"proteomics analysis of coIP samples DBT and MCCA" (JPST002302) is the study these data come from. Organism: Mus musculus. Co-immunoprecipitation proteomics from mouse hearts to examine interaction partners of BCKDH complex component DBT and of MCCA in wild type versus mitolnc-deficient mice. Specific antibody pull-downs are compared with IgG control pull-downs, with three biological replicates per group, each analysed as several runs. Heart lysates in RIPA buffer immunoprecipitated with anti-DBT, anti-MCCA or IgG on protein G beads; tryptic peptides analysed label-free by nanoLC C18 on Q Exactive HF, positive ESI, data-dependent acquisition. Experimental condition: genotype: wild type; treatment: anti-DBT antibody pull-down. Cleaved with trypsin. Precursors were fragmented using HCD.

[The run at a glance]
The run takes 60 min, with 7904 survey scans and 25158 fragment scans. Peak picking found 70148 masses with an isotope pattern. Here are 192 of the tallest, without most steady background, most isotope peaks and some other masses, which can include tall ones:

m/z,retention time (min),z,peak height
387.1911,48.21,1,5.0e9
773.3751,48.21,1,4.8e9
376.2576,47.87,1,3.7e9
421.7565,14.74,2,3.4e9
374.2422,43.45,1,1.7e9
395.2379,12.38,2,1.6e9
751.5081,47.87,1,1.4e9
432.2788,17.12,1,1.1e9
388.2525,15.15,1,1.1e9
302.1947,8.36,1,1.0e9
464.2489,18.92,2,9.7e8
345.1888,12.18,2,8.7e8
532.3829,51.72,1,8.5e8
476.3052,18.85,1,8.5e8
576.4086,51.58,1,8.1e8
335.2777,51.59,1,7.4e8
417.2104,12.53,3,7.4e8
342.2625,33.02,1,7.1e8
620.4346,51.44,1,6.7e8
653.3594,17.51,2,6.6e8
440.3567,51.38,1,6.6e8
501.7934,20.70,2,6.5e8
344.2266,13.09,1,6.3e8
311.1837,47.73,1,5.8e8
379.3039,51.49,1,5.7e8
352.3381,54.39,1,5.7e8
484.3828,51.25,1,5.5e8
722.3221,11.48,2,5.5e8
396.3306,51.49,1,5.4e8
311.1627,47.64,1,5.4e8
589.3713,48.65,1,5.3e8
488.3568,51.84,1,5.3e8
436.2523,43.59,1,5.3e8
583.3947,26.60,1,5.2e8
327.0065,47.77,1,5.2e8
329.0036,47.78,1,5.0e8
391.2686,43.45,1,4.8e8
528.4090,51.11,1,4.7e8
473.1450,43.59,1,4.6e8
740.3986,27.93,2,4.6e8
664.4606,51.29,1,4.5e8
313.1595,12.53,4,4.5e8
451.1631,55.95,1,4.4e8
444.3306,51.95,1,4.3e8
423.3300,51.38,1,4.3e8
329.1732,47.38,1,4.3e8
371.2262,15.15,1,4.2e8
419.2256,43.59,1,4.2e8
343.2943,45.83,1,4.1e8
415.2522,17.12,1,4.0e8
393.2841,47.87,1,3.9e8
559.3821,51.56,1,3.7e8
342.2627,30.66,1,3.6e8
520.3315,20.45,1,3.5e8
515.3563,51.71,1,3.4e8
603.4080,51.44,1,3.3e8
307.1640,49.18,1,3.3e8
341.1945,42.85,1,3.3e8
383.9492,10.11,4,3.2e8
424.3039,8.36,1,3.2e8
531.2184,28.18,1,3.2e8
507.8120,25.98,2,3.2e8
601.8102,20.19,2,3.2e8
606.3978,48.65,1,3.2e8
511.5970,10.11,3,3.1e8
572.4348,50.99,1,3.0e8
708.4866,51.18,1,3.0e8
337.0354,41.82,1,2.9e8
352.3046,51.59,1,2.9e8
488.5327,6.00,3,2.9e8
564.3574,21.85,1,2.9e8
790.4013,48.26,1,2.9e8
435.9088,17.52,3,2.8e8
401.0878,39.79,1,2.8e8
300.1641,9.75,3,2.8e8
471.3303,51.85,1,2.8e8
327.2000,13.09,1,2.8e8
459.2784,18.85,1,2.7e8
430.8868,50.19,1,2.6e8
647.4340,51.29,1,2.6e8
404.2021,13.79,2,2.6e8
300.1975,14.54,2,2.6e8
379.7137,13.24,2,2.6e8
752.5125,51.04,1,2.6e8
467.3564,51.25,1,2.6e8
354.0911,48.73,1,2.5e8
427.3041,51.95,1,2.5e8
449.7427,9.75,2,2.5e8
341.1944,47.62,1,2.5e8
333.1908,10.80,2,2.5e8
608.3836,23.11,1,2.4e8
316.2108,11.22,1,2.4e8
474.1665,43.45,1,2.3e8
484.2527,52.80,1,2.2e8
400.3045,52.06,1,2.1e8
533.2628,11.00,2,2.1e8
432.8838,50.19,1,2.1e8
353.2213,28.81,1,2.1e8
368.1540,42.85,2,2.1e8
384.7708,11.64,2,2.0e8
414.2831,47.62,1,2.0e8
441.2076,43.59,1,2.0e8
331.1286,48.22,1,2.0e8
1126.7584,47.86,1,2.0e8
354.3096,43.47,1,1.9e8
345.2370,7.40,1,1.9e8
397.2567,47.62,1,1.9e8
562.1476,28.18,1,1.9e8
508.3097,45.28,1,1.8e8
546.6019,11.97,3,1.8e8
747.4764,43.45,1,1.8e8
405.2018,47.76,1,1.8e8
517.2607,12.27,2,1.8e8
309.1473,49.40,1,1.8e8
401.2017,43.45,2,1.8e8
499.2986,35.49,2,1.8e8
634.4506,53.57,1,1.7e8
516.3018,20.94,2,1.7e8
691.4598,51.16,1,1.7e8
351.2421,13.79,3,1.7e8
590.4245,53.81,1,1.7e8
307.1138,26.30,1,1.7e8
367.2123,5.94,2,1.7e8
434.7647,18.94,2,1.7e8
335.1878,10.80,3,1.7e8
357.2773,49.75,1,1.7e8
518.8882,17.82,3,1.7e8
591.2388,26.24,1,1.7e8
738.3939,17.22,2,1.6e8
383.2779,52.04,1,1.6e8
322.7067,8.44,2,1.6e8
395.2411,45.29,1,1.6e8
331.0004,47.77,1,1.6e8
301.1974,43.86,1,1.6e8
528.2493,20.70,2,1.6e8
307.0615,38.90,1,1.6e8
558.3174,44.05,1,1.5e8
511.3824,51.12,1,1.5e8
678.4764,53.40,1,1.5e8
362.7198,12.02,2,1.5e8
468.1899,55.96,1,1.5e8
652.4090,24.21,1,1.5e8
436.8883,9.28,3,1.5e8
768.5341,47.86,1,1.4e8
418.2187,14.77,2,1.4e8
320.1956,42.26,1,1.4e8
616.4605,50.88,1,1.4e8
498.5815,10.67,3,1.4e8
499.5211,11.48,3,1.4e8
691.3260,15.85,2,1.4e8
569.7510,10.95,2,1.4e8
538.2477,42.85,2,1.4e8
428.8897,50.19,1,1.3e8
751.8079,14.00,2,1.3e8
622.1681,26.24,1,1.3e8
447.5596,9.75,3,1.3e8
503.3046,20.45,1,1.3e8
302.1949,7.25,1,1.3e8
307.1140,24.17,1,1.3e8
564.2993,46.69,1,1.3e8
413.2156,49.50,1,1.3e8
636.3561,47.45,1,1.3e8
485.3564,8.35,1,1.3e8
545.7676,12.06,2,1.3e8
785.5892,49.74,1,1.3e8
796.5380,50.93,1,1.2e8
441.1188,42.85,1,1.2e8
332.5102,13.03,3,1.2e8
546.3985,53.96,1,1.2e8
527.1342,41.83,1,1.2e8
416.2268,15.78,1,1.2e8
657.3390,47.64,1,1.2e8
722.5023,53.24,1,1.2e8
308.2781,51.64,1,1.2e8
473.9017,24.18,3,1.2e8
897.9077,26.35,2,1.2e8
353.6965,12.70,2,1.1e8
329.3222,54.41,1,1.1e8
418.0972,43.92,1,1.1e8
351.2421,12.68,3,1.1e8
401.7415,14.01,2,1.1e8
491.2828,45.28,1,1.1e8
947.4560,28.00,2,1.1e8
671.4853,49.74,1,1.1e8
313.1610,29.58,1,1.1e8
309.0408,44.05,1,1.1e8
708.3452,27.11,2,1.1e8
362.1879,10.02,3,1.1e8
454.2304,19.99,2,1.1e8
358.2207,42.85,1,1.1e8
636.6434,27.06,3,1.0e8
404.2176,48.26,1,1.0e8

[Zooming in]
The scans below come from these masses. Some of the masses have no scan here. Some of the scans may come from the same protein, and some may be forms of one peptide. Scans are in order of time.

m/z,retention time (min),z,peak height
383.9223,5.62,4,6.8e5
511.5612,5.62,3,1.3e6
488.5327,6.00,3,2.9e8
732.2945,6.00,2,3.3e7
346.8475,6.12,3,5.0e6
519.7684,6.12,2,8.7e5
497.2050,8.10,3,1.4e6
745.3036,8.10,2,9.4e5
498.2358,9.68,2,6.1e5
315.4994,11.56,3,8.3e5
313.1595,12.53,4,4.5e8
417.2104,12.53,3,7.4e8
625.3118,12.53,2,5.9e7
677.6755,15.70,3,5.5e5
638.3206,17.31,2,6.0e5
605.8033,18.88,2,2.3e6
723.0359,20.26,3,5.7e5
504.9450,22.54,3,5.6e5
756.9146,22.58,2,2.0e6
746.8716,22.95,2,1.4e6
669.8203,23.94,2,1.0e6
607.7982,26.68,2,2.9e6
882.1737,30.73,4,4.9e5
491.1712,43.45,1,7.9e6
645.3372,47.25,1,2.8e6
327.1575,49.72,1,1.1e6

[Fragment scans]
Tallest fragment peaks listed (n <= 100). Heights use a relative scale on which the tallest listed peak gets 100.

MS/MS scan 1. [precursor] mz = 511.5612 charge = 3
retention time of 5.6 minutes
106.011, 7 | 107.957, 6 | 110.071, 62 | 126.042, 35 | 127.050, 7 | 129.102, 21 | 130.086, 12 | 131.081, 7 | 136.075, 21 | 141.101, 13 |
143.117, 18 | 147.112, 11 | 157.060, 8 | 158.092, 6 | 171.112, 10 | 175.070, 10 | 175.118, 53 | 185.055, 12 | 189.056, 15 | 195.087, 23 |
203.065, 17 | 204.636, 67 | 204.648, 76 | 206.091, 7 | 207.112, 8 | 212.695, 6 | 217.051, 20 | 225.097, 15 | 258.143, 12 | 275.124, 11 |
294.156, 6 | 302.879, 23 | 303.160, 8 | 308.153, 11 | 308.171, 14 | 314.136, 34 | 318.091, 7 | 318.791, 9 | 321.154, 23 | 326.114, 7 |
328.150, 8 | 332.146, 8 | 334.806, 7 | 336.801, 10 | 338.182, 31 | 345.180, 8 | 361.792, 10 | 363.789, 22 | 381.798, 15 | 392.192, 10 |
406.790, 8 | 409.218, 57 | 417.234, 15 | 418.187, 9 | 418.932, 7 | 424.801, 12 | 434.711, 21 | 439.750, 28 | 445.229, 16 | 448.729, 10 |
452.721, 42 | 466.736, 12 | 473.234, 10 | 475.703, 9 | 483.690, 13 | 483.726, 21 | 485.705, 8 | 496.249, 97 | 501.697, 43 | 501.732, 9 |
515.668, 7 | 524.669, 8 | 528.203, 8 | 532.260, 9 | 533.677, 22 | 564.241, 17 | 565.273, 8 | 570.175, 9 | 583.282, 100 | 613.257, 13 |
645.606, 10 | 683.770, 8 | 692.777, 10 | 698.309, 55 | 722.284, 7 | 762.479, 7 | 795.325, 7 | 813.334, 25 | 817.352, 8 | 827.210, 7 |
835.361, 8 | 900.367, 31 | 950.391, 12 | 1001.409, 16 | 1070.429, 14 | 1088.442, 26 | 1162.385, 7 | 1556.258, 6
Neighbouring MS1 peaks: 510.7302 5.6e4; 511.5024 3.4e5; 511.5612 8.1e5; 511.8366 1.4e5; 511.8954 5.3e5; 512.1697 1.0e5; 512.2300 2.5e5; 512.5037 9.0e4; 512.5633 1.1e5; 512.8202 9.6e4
Peptide matches: {"IGHHSTSDDSSAYR": 0.99}
Protein: 2-oxoisovalerate dehydrogenase subunit alpha, mitochondrial (Bckdha, P50136)
Marked peaks: imm H 110.07 | imm Y 136.08 | a2 143.12 | internal SS-H2O 157.06 | y1-NH3 158.09 | b2 171.11 | internal SS 175.07 | y1 175.12 | internal SD-H2O 185.06 | internal GH 195.09 | internal SD 203.07 | internal HS 225.10 | internal HH 275.12 | b6-H2O^2 308.15 | b3 308.17 | internal SDD 318.09 | y2-NH3 321.15 | internal GHH 332.15 | y2 338.18 | y3-NH3 392.19 | y3 409.22 | a4 417.23 | b8^2 418.19 | b4 445.23 | b9^2 475.70 | y4 496.25 | b5 532.26 | y5-H2O 565.27 | y5 583.28 | y11^2 613.26 | y6 698.31 | y7-H2O 795.33 | y7 813.33 | b8-H2O 817.35 | b8 835.36 | y8 900.37 | b9 950.39 | y9 1001.41 | y10-H2O 1070.43 | y10 1088.44

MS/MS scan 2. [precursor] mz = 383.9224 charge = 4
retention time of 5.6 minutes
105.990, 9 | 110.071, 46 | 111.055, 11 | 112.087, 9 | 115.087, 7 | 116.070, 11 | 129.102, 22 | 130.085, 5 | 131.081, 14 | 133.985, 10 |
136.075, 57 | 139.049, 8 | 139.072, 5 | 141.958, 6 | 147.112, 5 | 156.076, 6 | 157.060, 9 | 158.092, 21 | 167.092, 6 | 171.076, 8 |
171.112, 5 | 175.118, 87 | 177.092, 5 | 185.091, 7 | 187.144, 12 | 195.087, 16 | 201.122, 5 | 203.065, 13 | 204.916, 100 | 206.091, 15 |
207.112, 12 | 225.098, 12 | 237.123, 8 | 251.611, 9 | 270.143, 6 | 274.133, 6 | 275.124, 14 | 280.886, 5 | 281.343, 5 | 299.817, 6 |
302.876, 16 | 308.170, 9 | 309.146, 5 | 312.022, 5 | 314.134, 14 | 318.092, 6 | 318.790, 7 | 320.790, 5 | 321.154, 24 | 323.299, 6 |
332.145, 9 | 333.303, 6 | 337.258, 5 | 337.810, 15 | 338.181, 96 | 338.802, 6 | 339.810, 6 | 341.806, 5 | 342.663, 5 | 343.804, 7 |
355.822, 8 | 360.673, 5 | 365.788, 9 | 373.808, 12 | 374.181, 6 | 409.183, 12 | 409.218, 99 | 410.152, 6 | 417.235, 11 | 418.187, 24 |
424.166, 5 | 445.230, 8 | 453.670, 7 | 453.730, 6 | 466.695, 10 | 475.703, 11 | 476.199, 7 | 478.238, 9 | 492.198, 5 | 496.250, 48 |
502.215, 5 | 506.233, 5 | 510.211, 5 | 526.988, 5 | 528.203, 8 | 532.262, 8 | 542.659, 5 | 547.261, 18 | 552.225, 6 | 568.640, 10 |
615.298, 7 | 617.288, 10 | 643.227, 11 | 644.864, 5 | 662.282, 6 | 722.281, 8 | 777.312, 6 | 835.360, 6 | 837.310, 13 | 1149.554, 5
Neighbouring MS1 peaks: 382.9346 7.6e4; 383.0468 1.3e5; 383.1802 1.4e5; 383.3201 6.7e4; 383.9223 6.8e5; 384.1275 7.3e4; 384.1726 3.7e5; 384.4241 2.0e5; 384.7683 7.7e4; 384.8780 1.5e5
The same neutral mass as scan 1, in a different charge state and at about the same time. Recurring here: that scan's b5, b8, b8^2, b9^2, y1, y2, y3 and y4.
Peptide matches: {"IGHHSTSDDSSAYR": 0.99}
Protein: 2-oxoisovalerate dehydrogenase subunit alpha, mitochondrial (Bckdha, P50136)
Marked peaks: imm H 110.07 | imm R-NH3 112.09 | imm Y 136.08 | y1-NH3 158.09 | internal GH-CO 167.09 | b2 171.11 | y1 175.12 | internal GH 195.09 | internal SD 203.07 | internal HS 225.10 | internal HH 275.12 | b3 308.17 | internal SDD 318.09 | y2-NH3 321.15 | internal GHH 332.15 | y2 338.18 | b7^2 360.67 | b8-H2O^2 409.18 | y3 409.22 | a4 417.24 | b8^2 418.19 | b4 445.23 | b9-H2O^2 466.70 | b9^2 475.70 | y4-H2O 478.24 | y4 496.25 | b10-H2O^2 510.21 | b5 532.26 | b6-H2O 615.30 | b8 835.36

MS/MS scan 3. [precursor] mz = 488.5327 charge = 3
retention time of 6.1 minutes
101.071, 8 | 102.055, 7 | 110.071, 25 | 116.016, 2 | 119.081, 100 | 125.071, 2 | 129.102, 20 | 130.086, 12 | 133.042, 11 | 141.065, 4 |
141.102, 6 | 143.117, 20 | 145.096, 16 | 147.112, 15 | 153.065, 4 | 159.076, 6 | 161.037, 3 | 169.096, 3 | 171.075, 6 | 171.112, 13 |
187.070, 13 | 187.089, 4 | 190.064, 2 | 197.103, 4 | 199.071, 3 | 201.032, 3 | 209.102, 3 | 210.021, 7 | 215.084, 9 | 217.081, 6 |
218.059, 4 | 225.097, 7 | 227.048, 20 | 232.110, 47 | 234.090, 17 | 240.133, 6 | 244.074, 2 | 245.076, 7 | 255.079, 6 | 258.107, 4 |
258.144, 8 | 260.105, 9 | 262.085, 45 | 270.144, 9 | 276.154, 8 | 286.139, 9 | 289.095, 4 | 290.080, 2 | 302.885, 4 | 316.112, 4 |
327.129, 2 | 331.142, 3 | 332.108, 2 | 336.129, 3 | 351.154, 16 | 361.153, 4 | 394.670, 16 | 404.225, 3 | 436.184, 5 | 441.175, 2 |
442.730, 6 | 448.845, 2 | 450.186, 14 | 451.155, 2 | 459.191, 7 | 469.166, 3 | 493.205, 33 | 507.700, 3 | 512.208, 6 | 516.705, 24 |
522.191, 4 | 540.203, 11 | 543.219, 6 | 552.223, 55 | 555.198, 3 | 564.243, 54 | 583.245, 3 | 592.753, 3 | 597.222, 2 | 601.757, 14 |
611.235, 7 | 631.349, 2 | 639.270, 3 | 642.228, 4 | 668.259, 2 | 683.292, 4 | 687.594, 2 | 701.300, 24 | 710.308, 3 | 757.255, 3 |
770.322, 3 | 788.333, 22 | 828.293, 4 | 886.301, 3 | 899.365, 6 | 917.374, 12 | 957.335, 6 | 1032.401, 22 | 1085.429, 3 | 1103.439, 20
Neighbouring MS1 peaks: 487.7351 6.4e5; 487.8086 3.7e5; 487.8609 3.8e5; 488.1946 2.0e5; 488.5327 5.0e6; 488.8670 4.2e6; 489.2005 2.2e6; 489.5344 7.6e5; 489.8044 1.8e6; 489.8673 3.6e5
Peptide matches: {"TC[Carbamidomethyl]VADESHAGC[Carbamidomethyl]EK": 0.99}
Protein: Albumin (ALB, P02769, Bos taurus), a common contaminant
Marked peaks: imm E 102.06 | imm H 110.07 | y1-H2O 129.10 | y1-NH3 130.09 | imm C(cam) 133.04 | internal VA-CO 143.12 | y1 147.11 | internal AD-CO 159.08 | internal VA 171.11 | internal AD 187.07 | internal GC[Carbamidomethyl]-CO 190.06 | internal SH-CO 197.10 | internal ES-H2O 199.07 | internal HA 209.10 | internal ES 217.08 | internal GC[Carbamidomethyl] 218.06 | internal SH 225.10 | internal C[Carbamidomethyl]V-CO 232.11 | a2 234.09 | b2-H2O 244.07 | internal DE 245.08 | y2-H2O 258.14 | internal C[Carbamidomethyl]V 260.11 | b2 262.09 | y2 276.15 | internal VAD 286.14 | internal AGC[Carbamidomethyl] 289.10 | internal C[Carbamidomethyl]E 290.08 | internal ADE 316.11 | internal C[Carbamidomethyl]VA 331.14 | internal DES 332.11 | y6^2 351.15 | b3 361.15 | y7^2 394.67 | y3 436.18 | y8-H2O^2 450.19 | y8^2 459.19 | internal DESH 469.17 | y4 493.21 | y9-H2O^2 507.70 | y9^2 516.71 | y10-H2O^2 543.22 | y10^2 552.22 | y5 564.24 | y11-H2O^2 592.75 | y11^2 601.76 | y6-H2O 683.29 | y6 701.30 | y7-H2O 770.32 | y7 788.33 | y8-H2O 899.37 | y8 917.37 | y9 1032.40 | y10-H2O 1085.43 | y10 1103.44

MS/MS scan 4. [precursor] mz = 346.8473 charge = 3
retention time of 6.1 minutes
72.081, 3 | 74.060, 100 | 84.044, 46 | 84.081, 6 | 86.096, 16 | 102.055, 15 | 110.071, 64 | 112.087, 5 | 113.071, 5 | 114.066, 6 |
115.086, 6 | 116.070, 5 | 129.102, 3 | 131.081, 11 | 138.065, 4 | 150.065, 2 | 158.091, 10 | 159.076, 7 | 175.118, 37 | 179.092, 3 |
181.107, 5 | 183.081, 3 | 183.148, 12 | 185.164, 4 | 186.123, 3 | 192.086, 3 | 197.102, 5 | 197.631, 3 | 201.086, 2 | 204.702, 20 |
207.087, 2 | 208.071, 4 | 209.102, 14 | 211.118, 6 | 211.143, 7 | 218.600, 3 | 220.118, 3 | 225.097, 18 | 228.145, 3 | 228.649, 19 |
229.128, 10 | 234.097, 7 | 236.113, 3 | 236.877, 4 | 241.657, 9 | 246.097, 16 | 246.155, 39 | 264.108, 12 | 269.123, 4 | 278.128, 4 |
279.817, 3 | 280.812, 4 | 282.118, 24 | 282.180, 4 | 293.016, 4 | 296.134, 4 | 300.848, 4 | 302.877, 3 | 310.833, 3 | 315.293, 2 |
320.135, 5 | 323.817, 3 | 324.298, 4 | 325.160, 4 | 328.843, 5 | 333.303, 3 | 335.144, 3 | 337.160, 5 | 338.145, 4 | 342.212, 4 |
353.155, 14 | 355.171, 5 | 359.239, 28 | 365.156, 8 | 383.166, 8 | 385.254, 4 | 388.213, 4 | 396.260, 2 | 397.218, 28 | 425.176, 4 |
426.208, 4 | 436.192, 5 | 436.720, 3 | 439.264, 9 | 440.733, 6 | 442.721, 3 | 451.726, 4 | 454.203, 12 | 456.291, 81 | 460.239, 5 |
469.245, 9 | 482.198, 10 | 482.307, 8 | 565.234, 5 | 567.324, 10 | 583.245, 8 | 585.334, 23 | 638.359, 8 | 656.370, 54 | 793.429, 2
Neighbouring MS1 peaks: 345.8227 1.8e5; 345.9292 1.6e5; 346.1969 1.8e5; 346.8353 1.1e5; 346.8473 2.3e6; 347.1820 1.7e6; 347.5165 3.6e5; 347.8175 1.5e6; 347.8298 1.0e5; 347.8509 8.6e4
Peptide matches: {"TGSHAEPLAR": 0.99}
Protein: Constitutive coactivator of PPAR-gamma-like protein 1 (FAM120A, Q6A0A9)
Marked peaks: a1 74.06 | imm E-H2O 84.04 | imm L/I 86.10 | imm E 102.06 | imm H 110.07 | imm R-NH3 112.09 | a2 131.08 | y1-NH3 158.09 | b2 159.08 | y1 175.12 | internal HA-CO 181.11 | b4-H2O^2 183.08 | internal PL-CO 183.15 | b4^2 192.09 | internal SH-CO 197.10 | internal AE 201.09 | internal SH-H2O 207.09 | internal HA 209.10 | internal PL 211.14 | b5-H2O^2 218.60 | internal SH 225.10 | y2-H2O 228.15 | y4^2 228.65 | y2-NH3 229.13 | y2 246.16 | internal GSH-H2O 264.11 | internal GSH 282.12 | internal PLA 282.18 | internal SHA 296.13 | internal HAE-H2O 320.14 | internal HAE 338.15 | y3-NH3 342.21 | internal GSHA 353.16 | a4 355.17 | y3 359.24 | b4-H2O 365.16 | b4 383.17 | y7-H2O^2 388.21 | y7^2 397.22 | internal SHAE 425.18 | a5 426.21 | b5-H2O 436.19 | y4-NH3 439.26 | y8^2 440.73 | b5 454.20 | y4 456.29 | y9-H2O^2 460.24 | y9^2 469.25 | b6-H2O 565.23 | y5-H2O 567.32 | b6 583.25 | y5 585.33 | y6-H2O 638.36 | y6 656.37 | y7 793.43

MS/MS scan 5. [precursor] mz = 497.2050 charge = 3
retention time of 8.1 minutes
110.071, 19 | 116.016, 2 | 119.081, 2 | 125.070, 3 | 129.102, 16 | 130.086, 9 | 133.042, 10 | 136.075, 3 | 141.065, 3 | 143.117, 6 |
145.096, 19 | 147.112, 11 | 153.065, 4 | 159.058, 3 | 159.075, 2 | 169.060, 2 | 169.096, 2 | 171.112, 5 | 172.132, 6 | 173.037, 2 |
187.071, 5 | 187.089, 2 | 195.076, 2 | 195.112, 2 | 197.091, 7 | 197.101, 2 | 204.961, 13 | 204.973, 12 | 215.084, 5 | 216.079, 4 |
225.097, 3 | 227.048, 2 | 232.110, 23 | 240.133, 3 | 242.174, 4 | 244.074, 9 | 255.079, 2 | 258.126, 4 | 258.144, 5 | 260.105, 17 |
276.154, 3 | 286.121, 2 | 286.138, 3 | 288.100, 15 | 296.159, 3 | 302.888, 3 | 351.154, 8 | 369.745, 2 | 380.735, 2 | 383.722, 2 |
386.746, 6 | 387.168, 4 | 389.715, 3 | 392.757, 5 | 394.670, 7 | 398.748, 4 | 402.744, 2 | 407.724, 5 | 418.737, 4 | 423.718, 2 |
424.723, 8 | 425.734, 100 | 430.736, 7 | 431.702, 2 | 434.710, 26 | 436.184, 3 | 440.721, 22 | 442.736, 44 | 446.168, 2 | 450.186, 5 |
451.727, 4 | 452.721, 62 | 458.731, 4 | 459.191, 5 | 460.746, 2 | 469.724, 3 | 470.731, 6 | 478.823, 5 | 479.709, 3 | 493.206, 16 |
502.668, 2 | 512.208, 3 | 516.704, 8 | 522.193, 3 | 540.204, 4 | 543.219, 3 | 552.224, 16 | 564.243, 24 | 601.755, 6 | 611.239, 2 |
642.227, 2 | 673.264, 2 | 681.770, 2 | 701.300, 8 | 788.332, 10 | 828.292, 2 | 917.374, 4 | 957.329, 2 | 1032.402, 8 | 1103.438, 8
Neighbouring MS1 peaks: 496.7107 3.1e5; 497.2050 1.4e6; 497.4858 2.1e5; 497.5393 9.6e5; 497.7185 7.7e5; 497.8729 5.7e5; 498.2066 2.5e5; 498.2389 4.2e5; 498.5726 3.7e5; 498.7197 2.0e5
Compared with scan 3, the neutral mass is about 26.02 Da heavier. Shared peaks include that scan's y7^2, y8, y8^2, y9, y9^2, y10, y10^2 and y11^2. Moved by the same mass: that scan's b2 to 288.10, b3 to 387.17.
Peptide matches: {"[Delta:H(2)C(2)]-TC[Carbamidomethyl]VADESHAGC[Carbamidomethyl]EK": 0.85}
Protein: Albumin (ALB, P02769, Bos taurus), a common contaminant
Marked peaks: imm H 110.07 | y1-H2O 129.10 | y1-NH3 130.09 | imm C(cam) 133.04 | y1 147.11 | y2-H2O 258.14 | a2 260.11 | y2 276.15 | internal VAD 286.14 | b2 288.10 | y6^2 351.15 | b3 387.17 | y7^2 394.67 | y3 436.18 | internal C[Carbamidomethyl]VAD 446.17 | y8-H2O^2 450.19 | y8^2 459.19 | y4 493.21 | y9^2 516.70 | y10-H2O^2 543.22 | y10^2 552.22 | y5 564.24 | y11^2 601.76 | y12-NH3^2 673.26 | y12^2 681.77 | y6 701.30 | y7 788.33 | y8 917.37 | y9 1032.40 | y10 1103.44

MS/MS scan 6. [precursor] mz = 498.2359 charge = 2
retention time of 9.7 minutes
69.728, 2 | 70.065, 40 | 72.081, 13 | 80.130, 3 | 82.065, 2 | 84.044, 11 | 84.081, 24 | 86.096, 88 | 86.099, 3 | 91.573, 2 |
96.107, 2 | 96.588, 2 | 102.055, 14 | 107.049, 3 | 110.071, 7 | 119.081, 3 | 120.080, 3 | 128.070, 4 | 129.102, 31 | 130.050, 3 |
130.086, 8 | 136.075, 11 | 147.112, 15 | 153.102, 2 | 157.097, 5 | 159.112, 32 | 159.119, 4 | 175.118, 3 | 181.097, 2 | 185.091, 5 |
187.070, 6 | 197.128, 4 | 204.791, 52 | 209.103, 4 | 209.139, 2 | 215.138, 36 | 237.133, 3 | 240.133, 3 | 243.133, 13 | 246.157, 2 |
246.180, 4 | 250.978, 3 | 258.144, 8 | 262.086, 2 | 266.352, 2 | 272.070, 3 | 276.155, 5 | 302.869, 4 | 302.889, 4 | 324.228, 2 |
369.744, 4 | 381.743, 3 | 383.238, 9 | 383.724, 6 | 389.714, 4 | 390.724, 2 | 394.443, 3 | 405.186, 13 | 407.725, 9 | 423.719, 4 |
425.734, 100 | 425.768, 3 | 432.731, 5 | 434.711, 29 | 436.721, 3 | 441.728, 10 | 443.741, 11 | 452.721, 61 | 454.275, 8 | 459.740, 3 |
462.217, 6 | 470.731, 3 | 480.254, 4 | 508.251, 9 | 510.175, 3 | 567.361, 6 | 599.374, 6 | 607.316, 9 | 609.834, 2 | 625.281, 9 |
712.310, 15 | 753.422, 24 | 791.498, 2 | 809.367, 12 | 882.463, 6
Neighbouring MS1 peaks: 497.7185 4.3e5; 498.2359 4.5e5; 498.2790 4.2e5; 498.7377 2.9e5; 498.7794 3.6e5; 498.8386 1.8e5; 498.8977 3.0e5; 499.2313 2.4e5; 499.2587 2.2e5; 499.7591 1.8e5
Peptide matches: {"SVPSYGEEK": 0.99}
Protein: Protein phosphatase 1 regulatory subunit 3A (Ppp1r3a, Q99MR9)
Marked peaks: imm P 70.07 | imm V 72.08 | imm E-H2O 84.04 | imm K-NH3 84.08 | imm E 102.06 | y1-H2O 129.10 | y1-NH3 130.09 | imm Y 136.08 | y1 147.11 | a2 159.11 | y2-H2O 258.14 | y2 276.16 | y7^2 405.19 | y4 462.22 | y5 625.28 | y6 712.31 | y7 809.37

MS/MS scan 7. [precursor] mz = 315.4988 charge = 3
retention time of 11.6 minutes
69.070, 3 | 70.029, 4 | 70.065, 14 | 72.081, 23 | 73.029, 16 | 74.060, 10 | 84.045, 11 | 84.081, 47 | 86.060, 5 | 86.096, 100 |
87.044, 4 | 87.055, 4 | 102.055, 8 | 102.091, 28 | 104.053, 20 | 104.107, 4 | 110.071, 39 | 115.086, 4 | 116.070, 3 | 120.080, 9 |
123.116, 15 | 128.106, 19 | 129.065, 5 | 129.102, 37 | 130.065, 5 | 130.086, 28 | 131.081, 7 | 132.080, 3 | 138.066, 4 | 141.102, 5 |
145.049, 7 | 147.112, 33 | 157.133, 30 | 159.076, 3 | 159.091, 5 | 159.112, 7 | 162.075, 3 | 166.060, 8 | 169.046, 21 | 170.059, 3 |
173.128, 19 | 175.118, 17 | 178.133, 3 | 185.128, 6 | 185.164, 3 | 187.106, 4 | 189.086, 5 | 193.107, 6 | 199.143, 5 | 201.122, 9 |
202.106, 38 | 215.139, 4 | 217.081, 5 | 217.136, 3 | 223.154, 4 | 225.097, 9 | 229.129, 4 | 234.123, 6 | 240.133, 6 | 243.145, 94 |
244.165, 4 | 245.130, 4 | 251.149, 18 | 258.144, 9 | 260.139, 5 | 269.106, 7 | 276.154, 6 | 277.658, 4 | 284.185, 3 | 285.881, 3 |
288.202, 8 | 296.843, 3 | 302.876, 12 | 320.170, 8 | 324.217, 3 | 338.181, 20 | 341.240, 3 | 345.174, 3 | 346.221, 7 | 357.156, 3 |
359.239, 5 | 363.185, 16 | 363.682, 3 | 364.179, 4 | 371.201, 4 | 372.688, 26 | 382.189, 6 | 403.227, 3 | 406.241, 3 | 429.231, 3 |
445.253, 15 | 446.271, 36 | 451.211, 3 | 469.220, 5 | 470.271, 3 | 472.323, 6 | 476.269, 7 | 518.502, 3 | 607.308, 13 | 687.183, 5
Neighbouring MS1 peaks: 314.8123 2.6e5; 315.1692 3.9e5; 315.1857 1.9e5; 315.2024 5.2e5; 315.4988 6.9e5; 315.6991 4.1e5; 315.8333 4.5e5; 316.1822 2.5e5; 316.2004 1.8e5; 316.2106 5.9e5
Peptide matches: {"SLHMLSEK": 0.99}
Protein: Nebulette (Nebl, B7ZCI2)
Marked peaks: y1^2 74.06 | imm E-H2O 84.05 | imm K-NH3 84.08 | imm L/I 86.10 | imm E 102.06 | imm M 104.05 | imm H 110.07 | y1-H2O 129.10 | y1-NH3 130.09 | y1 147.11 | a2 173.13 | b2 201.12 | y2-H2O 258.14 | y2 276.15 | b3-H2O 320.17 | b3 338.18 | y3-H2O 345.17 | y3 363.19 | y6-H2O^2 363.68 | y6^2 372.69 | internal LHM 382.19 | y7^2 429.23 | b4-H2O 451.21 | b4 469.22 | y4 476.27 | y5 607.31

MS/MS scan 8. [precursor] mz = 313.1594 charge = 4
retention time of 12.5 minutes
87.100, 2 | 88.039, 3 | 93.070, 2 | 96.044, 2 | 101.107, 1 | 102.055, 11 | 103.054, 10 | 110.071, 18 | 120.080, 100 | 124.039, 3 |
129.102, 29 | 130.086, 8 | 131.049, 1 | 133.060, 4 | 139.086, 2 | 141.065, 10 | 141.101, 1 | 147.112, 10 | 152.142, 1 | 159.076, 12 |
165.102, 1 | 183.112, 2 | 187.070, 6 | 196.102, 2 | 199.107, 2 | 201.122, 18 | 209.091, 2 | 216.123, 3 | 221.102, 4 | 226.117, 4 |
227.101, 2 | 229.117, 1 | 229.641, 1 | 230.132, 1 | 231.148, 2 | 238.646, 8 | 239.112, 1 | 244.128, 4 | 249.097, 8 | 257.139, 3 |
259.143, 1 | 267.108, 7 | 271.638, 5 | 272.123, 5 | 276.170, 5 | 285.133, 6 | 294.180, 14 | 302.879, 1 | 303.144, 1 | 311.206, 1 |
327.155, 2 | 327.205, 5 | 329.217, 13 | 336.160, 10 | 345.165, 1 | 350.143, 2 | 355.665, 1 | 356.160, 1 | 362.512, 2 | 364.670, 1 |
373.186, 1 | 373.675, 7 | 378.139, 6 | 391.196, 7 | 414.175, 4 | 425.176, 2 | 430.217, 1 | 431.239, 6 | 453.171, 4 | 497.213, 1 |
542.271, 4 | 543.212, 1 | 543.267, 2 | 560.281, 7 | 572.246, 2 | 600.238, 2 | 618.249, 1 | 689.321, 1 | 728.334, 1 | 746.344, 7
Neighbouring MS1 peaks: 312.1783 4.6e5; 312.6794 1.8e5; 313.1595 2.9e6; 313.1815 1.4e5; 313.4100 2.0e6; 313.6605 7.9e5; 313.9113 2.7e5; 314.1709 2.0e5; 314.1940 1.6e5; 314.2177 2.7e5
Peptide matches: {"FKDLGEEHFK": 0.99}
Protein: Albumin (ALB, P02769, Bos taurus), a common contaminant
Marked peaks: imm D 88.04 | imm K 101.11 | imm E 102.06 | imm H 110.07 | imm F 120.08 | y1-H2O 129.10 | y1-NH3 130.09 | y1 147.11 | internal GE-CO 159.08 | internal GE 187.07 | b3^2 196.10 | internal DL-CO 201.12 | y3^2 216.12 | internal DL 229.12 | internal EH-CO 239.11 | b4-NH3^2 244.13 | internal EH-H2O 249.10 | internal HF-CO 257.14 | b2-NH3 259.14 | internal EH 267.11 | y4-H2O^2 271.64 | b2 276.17 | internal HF 285.13 | y2 294.18 | y5-H2O^2 336.16 | y5^2 345.17 | y6-H2O^2 364.67 | b3-H2O 373.19 | y6^2 373.68 | b3 391.20 | internal EHF 414.18 | y7^2 430.22 | y3 431.24 | internal GEEH 453.17 | y4-H2O 542.27 | y4 560.28 | y5 689.32 | y6-H2O 728.33 | y6 746.34

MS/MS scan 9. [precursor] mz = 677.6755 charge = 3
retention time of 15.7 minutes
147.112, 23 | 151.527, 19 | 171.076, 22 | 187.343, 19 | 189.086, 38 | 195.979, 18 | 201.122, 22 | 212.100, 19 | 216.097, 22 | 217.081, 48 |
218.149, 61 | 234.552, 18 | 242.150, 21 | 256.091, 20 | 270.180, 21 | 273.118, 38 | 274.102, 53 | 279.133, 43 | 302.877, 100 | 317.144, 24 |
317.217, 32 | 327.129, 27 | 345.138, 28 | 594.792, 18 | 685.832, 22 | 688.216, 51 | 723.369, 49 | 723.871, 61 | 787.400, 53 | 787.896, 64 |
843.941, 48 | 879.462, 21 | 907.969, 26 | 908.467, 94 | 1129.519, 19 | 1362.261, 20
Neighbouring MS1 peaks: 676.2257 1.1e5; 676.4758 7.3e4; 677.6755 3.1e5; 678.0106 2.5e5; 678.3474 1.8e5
Peptide matches: {"SQ[Deamidated]GAIQGRPPYAASAEEVAK": 0.85}
Protein: Constitutive coactivator of PPAR-gamma-like protein 1 (FAM120A, Q6A0A9)
Marked peaks: y1 147.11 | a2 189.09 | y2-NH3 201.12 | b2 217.08 | y2 218.15 | internal IQ 242.15 | b3-H2O 256.09 | b3 274.10 | a4 317.14 | y3 317.22 | b4-H2O 327.13 | b4 345.14 | y14^2 723.37 | y14^2 M+1 723.87 | y15^2 787.40 | y15^2 M+1 787.90 | y16^2 843.94 | y17^2 879.46 | y18^2 907.97

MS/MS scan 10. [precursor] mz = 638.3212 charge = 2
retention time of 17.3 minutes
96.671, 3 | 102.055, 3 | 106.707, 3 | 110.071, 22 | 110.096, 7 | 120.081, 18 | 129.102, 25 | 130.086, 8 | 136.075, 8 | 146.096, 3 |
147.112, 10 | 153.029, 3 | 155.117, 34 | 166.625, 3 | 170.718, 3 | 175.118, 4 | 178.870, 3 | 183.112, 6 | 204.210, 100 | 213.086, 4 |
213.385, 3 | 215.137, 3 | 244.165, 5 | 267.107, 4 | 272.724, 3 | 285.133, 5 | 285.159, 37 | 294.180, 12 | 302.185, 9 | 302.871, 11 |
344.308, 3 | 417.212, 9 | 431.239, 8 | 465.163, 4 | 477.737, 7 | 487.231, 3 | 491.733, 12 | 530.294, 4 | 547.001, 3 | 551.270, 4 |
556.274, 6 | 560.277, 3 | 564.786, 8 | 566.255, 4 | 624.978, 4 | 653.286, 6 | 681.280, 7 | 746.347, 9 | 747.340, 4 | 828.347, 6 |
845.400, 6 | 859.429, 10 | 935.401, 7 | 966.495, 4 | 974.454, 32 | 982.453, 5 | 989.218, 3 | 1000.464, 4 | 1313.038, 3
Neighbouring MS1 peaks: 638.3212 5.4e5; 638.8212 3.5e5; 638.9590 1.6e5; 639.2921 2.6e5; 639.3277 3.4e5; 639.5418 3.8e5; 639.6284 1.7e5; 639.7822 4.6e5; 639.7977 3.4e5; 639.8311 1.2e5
Against scan 8, the neutral mass is about 26.02 Da heavier. The peaks in common include scan 8's y1, y2, y3, y4 and y6. Moved by the same mass: that scan's b2 to 302.19, b3 to 417.21.
Peptide matches: {"[Delta:H(2)C(2)]-FKDLGEEHFK": 0.80}
Protein: Albumin (ALB, P02769, Bos taurus), a common contaminant, if the peptide is right
Marked peaks: imm E 102.06 | imm H 110.07 | imm F 120.08 | y1-H2O 129.10 | y1-NH3 130.09 | a1 146.10 | y1 147.11 | internal EH 267.11 | internal HF 285.13 | b2-NH3 285.16 | y2 294.18 | b2 302.19 | b3 417.21 | y3 431.24 | b8^2 491.73 | b4 530.29 | y4 560.28 | y6 746.35 | b7 845.40 | y7 859.43 | y8 974.45 | b8 982.45

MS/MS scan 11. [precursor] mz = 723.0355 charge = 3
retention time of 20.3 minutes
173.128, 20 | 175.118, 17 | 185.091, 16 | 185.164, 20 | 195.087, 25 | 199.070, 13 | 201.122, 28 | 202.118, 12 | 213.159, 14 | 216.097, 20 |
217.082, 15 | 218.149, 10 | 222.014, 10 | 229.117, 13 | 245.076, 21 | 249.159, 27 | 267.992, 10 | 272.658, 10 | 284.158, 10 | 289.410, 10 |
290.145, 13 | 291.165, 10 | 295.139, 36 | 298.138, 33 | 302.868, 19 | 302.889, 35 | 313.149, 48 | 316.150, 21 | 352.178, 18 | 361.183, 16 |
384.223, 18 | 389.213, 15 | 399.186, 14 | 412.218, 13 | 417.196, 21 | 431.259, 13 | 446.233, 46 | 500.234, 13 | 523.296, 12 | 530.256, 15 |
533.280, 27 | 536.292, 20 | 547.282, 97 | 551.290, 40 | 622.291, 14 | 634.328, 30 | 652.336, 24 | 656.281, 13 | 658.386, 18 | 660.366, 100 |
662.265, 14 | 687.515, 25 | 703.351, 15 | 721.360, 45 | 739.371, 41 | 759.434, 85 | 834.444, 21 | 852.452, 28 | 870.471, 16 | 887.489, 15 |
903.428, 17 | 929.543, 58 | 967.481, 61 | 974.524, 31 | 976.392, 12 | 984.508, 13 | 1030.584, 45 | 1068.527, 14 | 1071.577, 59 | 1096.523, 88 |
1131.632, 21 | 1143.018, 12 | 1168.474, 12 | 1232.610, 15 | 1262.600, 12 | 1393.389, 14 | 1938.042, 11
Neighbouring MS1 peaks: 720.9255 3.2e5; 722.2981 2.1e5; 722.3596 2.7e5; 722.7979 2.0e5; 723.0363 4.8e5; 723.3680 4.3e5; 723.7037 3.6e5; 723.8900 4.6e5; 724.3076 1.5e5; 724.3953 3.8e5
Peptide matches: {"HGIGSVTSIDEPSQVITGNQK": 0.99}
Protein: Protein phosphatase 1 regulatory subunit 3A (Ppp1r3a, Q99MR9)
Marked peaks: internal VT-CO 173.13 | internal PS 185.09 | internal VI-CO 185.16 | b2 195.09 | internal VT 201.12 | internal VI 213.16 | internal SQ 216.10 | internal DE-CO 217.08 | internal ID 229.12 | internal DE 245.08 | internal PSQ-H2O 295.14 | internal SID-H2O 298.14 | internal PSQ 313.15 | internal SID 316.15 | b8-H2O^2 361.18 | y3 389.21 | internal PSQV 412.22 | internal TSID 417.20 | y4 446.23 | a6 523.30 | y5-NH3 530.26 | b6-H2O 533.28 | y10^2 536.29 | y5 547.28 | b6 551.29 | b7-H2O 634.33 | b7 652.34 | y6 660.37 | b8-H2O 721.36 | b8 739.37 | y7 759.43 | b9-H2O 834.44 | b9 852.45 | y8-NH3 870.47 | y8 887.49 | b10 967.48 | y9 974.52 | a11 1068.53 | y10 1071.58 | b11 1096.52 | b13-H2O 1262.60

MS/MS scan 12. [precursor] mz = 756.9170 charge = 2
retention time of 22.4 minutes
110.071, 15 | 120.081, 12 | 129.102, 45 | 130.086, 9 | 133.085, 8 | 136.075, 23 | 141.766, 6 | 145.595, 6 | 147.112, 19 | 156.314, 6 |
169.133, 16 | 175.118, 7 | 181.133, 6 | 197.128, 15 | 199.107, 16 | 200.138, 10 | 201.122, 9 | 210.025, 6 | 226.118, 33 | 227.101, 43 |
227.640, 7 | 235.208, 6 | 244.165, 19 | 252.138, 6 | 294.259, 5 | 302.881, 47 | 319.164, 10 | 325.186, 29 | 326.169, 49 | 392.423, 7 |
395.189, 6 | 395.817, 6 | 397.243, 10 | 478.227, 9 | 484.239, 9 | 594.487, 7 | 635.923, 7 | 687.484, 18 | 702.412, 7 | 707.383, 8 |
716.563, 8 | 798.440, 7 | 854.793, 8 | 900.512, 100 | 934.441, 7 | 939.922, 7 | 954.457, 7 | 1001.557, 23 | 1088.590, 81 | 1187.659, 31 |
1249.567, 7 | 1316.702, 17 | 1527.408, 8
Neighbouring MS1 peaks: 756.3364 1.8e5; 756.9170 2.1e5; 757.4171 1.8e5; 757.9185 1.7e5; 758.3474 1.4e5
Peptide matches: {"VPQ[Deamidated]VSTPTLVEVSR": 0.99}
Protein: Albumin (ALB, P02769, Bos taurus), a common contaminant
Marked peaks: a2 169.13 | y1 175.12 | b2 197.13 | b3 326.17 | y6 702.41 | y13^2 707.38 | y8 900.51 | y9 1001.56 | y10 1088.59 | y11 1187.66 | y12 1316.70

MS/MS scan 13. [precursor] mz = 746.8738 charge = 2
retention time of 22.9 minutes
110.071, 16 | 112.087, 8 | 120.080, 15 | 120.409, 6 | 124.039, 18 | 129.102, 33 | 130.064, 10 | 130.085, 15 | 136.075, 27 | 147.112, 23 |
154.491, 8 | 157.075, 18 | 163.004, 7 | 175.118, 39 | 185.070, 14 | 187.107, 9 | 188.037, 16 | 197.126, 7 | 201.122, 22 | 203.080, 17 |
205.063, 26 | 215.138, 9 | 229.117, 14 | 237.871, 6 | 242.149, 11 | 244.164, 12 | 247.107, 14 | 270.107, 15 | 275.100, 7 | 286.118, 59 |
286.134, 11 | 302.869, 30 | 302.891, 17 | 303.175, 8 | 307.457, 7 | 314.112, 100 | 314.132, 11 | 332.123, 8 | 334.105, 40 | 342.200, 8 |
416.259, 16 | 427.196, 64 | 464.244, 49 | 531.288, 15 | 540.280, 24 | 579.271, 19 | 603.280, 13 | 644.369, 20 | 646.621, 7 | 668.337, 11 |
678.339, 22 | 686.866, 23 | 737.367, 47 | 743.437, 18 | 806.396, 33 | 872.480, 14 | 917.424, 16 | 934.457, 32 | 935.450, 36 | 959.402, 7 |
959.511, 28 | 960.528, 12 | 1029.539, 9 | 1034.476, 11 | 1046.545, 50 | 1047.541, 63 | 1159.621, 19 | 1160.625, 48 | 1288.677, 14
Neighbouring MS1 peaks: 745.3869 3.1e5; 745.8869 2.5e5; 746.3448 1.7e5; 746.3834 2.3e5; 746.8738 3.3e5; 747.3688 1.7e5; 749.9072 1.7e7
Peptide matches: {"GM[Oxidation]ELSSEVLDIQR": 0.90}
Protein: Nebulette (Nebl, B7ZCI2)
Marked peaks: imm R-NH3 112.09 | y1 175.12 | b2 205.06 | b3-CH4SO 270.11 | y2 303.18 | b3 334.11 | internal EVL 342.20 | y3 416.26 | y4 531.29 | y5 644.37 | y6 743.44 | y7 872.48 | y8 959.51 | y9 1046.55 | y9 M+1 1047.54 | y10 1159.62 | y11 1288.68

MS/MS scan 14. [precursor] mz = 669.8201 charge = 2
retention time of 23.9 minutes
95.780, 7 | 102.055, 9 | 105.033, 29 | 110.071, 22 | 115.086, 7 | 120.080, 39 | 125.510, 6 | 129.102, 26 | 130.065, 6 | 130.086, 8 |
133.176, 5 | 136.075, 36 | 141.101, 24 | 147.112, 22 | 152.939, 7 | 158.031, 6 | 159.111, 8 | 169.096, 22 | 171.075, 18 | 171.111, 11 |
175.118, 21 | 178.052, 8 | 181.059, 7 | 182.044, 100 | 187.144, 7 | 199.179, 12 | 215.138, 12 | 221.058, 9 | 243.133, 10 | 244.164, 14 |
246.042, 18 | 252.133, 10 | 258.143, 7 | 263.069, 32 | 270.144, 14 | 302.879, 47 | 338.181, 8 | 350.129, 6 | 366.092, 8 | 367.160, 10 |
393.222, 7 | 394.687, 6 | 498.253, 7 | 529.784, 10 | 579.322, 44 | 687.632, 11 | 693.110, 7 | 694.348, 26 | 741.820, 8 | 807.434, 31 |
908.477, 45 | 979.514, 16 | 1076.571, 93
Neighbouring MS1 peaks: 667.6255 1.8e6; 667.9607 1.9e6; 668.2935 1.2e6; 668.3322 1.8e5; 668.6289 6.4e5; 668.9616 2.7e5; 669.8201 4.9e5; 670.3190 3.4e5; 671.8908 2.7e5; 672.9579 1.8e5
Peptide matches: {"DM[Oxidation]PATIDSVFAR": 0.99}
Protein: Nebulette (Nebl, B7ZCI2)
Marked peaks: imm F 120.08 | y1 175.12 | internal PAT-H2O 252.13 | b2 263.07 | internal PAT 270.14 | b4-CH4SO 367.16 | y3 393.22 | internal PATID 498.25 | y10-H2O^2 529.78 | y5 579.32 | y6 694.35 | y7 807.43 | y8 908.48 | y9 979.51 | y10 1076.57

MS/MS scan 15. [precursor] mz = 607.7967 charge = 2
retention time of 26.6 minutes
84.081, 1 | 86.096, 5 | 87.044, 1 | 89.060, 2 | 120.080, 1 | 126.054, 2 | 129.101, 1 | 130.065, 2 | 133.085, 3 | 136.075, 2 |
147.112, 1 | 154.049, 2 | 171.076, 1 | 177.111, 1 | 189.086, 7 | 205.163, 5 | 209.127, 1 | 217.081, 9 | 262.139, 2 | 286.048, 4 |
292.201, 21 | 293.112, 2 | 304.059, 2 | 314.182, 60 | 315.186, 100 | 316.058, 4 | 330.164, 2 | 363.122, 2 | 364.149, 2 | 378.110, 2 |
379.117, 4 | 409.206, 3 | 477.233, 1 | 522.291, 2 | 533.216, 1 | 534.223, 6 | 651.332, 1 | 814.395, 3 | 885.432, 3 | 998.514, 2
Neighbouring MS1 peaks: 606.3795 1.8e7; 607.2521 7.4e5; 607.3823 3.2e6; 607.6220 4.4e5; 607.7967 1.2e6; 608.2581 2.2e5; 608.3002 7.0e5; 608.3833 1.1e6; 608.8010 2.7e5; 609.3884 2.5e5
Peptide matches: {"SELAYEIFDK": 0.99}
Protein: Myomesin 2 (Myom2, Q14BI5)
Marked peaks: imm K-NH3 84.08 | imm L/I 86.10 | imm F 120.08 | y1-H2O 129.10 | imm Y 136.08 | y1 147.11 | a2 189.09 | b2 217.08 | y2 262.14 | b3 330.16 | y3 409.21 | y4 522.29 | y5 651.33 | y6 814.40 | y7 885.43 | y8 998.51

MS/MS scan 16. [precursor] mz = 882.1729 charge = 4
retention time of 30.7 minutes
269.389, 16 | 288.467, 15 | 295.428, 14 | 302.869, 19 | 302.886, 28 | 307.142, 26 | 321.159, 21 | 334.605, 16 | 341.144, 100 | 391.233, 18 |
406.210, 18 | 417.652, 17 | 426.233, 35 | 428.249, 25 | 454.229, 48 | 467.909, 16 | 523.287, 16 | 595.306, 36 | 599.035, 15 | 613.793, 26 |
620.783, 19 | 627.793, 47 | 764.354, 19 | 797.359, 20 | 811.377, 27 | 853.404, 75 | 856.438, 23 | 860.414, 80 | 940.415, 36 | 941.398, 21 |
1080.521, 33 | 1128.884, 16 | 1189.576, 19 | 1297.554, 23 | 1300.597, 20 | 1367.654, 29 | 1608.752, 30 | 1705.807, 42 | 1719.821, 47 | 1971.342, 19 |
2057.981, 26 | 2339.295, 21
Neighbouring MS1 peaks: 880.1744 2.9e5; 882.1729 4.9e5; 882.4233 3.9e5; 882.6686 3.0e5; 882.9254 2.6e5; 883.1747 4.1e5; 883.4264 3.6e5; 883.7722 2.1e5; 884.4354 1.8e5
Peptide matches: {"SHC[Carbamidomethyl]IAEVE[Methyl]KDAIPENLPPLTADFAEDKDVC[Carbamidomethyl]K": 0.20, "SHC[Carbamidomethyl]IAE[Methyl]VEKDAIPENLPPLTADFAEDKDVC[Carbamidomethyl]K": 0.15}
Localization is not certain.
Protein: Albumin (ALB, P02769, Bos taurus), a common contaminant, if the peptide is right
Marked peaks (top candidate): y2 307.14 | internal PEN 341.14 | y3 406.21 | internal KDAI 428.25 | internal IPEN 454.23 | internal PPLTAD 595.31 | b11^2 627.79 | y6 764.35 | b7 797.36 | y15^2 853.40 | y30^4 860.41 | b8 940.42 | y11 1297.55 | b12 1367.65 | y14 1608.75 | y15 1705.81 | y30^2 1719.82

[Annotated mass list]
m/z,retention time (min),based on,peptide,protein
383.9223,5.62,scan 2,IGHHSTSDDSSAYR,Bckdha
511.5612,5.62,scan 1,IGHHSTSDDSSAYR,Bckdha
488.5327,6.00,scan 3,TC[Carbamidomethyl]VADESHAGC[Carbamidomethyl]EK,"ALB of Bos taurus, a contaminant"
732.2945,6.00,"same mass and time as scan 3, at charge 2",TC[Carbamidomethyl]VADESHAGC[Carbamidomethyl]EK,"ALB of Bos taurus, a contaminant"
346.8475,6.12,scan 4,TGSHAEPLAR,FAM120A
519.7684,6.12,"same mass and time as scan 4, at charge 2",TGSHAEPLAR,FAM120A
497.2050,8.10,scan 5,[Delta:H(2)C(2)]-TC[Carbamidomethyl]VADESHAGC[Carbamidomethyl]EK,"ALB of Bos taurus, a contaminant"
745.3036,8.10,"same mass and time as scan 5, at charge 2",[Delta:H(2)C(2)]-TC[Carbamidomethyl]VADESHAGC[Carbamidomethyl]EK,"ALB of Bos taurus, a contaminant"
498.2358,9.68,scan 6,SVPSYGEEK,Ppp1r3a
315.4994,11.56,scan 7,SLHMLSEK,Nebl
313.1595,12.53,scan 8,FKDLGEEHFK,"ALB of Bos taurus, a contaminant"
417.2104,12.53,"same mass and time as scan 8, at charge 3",FKDLGEEHFK,"ALB of Bos taurus, a contaminant"
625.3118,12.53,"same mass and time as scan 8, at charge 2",FKDLGEEHFK,"ALB of Bos taurus, a contaminant"
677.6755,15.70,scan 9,SQ[Deamidated]GAIQGRPPYAASAEEVAK,FAM120A
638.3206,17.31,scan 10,[Delta:H(2)C(2)]-FKDLGEEHFK (uncertain),"ALB of Bos taurus, a contaminant, if the peptide is right"
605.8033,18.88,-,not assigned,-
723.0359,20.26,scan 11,HGIGSVTSIDEPSQVITGNQK,Ppp1r3a
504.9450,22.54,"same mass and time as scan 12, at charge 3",VPQ[Deamidated]VSTPTLVEVSR,"ALB of Bos taurus, a contaminant"
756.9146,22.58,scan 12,VPQ[Deamidated]VSTPTLVEVSR,"ALB of Bos taurus, a contaminant"
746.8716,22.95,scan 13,GM[Oxidation]ELSSEVLDIQR,Nebl
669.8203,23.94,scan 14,DM[Oxidation]PATIDSVFAR,Nebl
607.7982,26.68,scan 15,SELAYEIFDK,Myom2
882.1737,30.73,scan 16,SHC[Carbamidomethyl]IAEVE[Methyl]KDAIPENLPPLTADFAEDKDVC[Carbamidomethyl]K (only a guess),"ALB of Bos taurus, a contaminant, if the peptide is right"
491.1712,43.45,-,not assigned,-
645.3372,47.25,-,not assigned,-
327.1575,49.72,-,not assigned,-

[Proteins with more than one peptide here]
- Scans 3, 5, 8 and 12: 3 peptides of Albumin (ALB, P02769, Bos taurus), a common contaminant. These scans cover residues 35-44, 76-88 and 438-451 of its 607 residues. Scans 10 and 16 may belong here too.
- Scans 4 and 9: 2 peptides of Constitutive coactivator of PPAR-gamma-like protein 1 (FAM120A, Q6A0A9). These scans cover residues 483-492 and 1008-1027 of its 1112 residues.
- Scans 6 and 11: 2 peptides of Protein phosphatase 1 regulatory subunit 3A (Ppp1r3a, Q99MR9). These scans cover residues 814-834 and 900-908 of its 1089 residues.
- Scans 7, 13 and 14: 3 peptides of Nebulette (Nebl, B7ZCI2). These scans cover residues 104-115, 424-436 and 865-872 of its 1014 residues.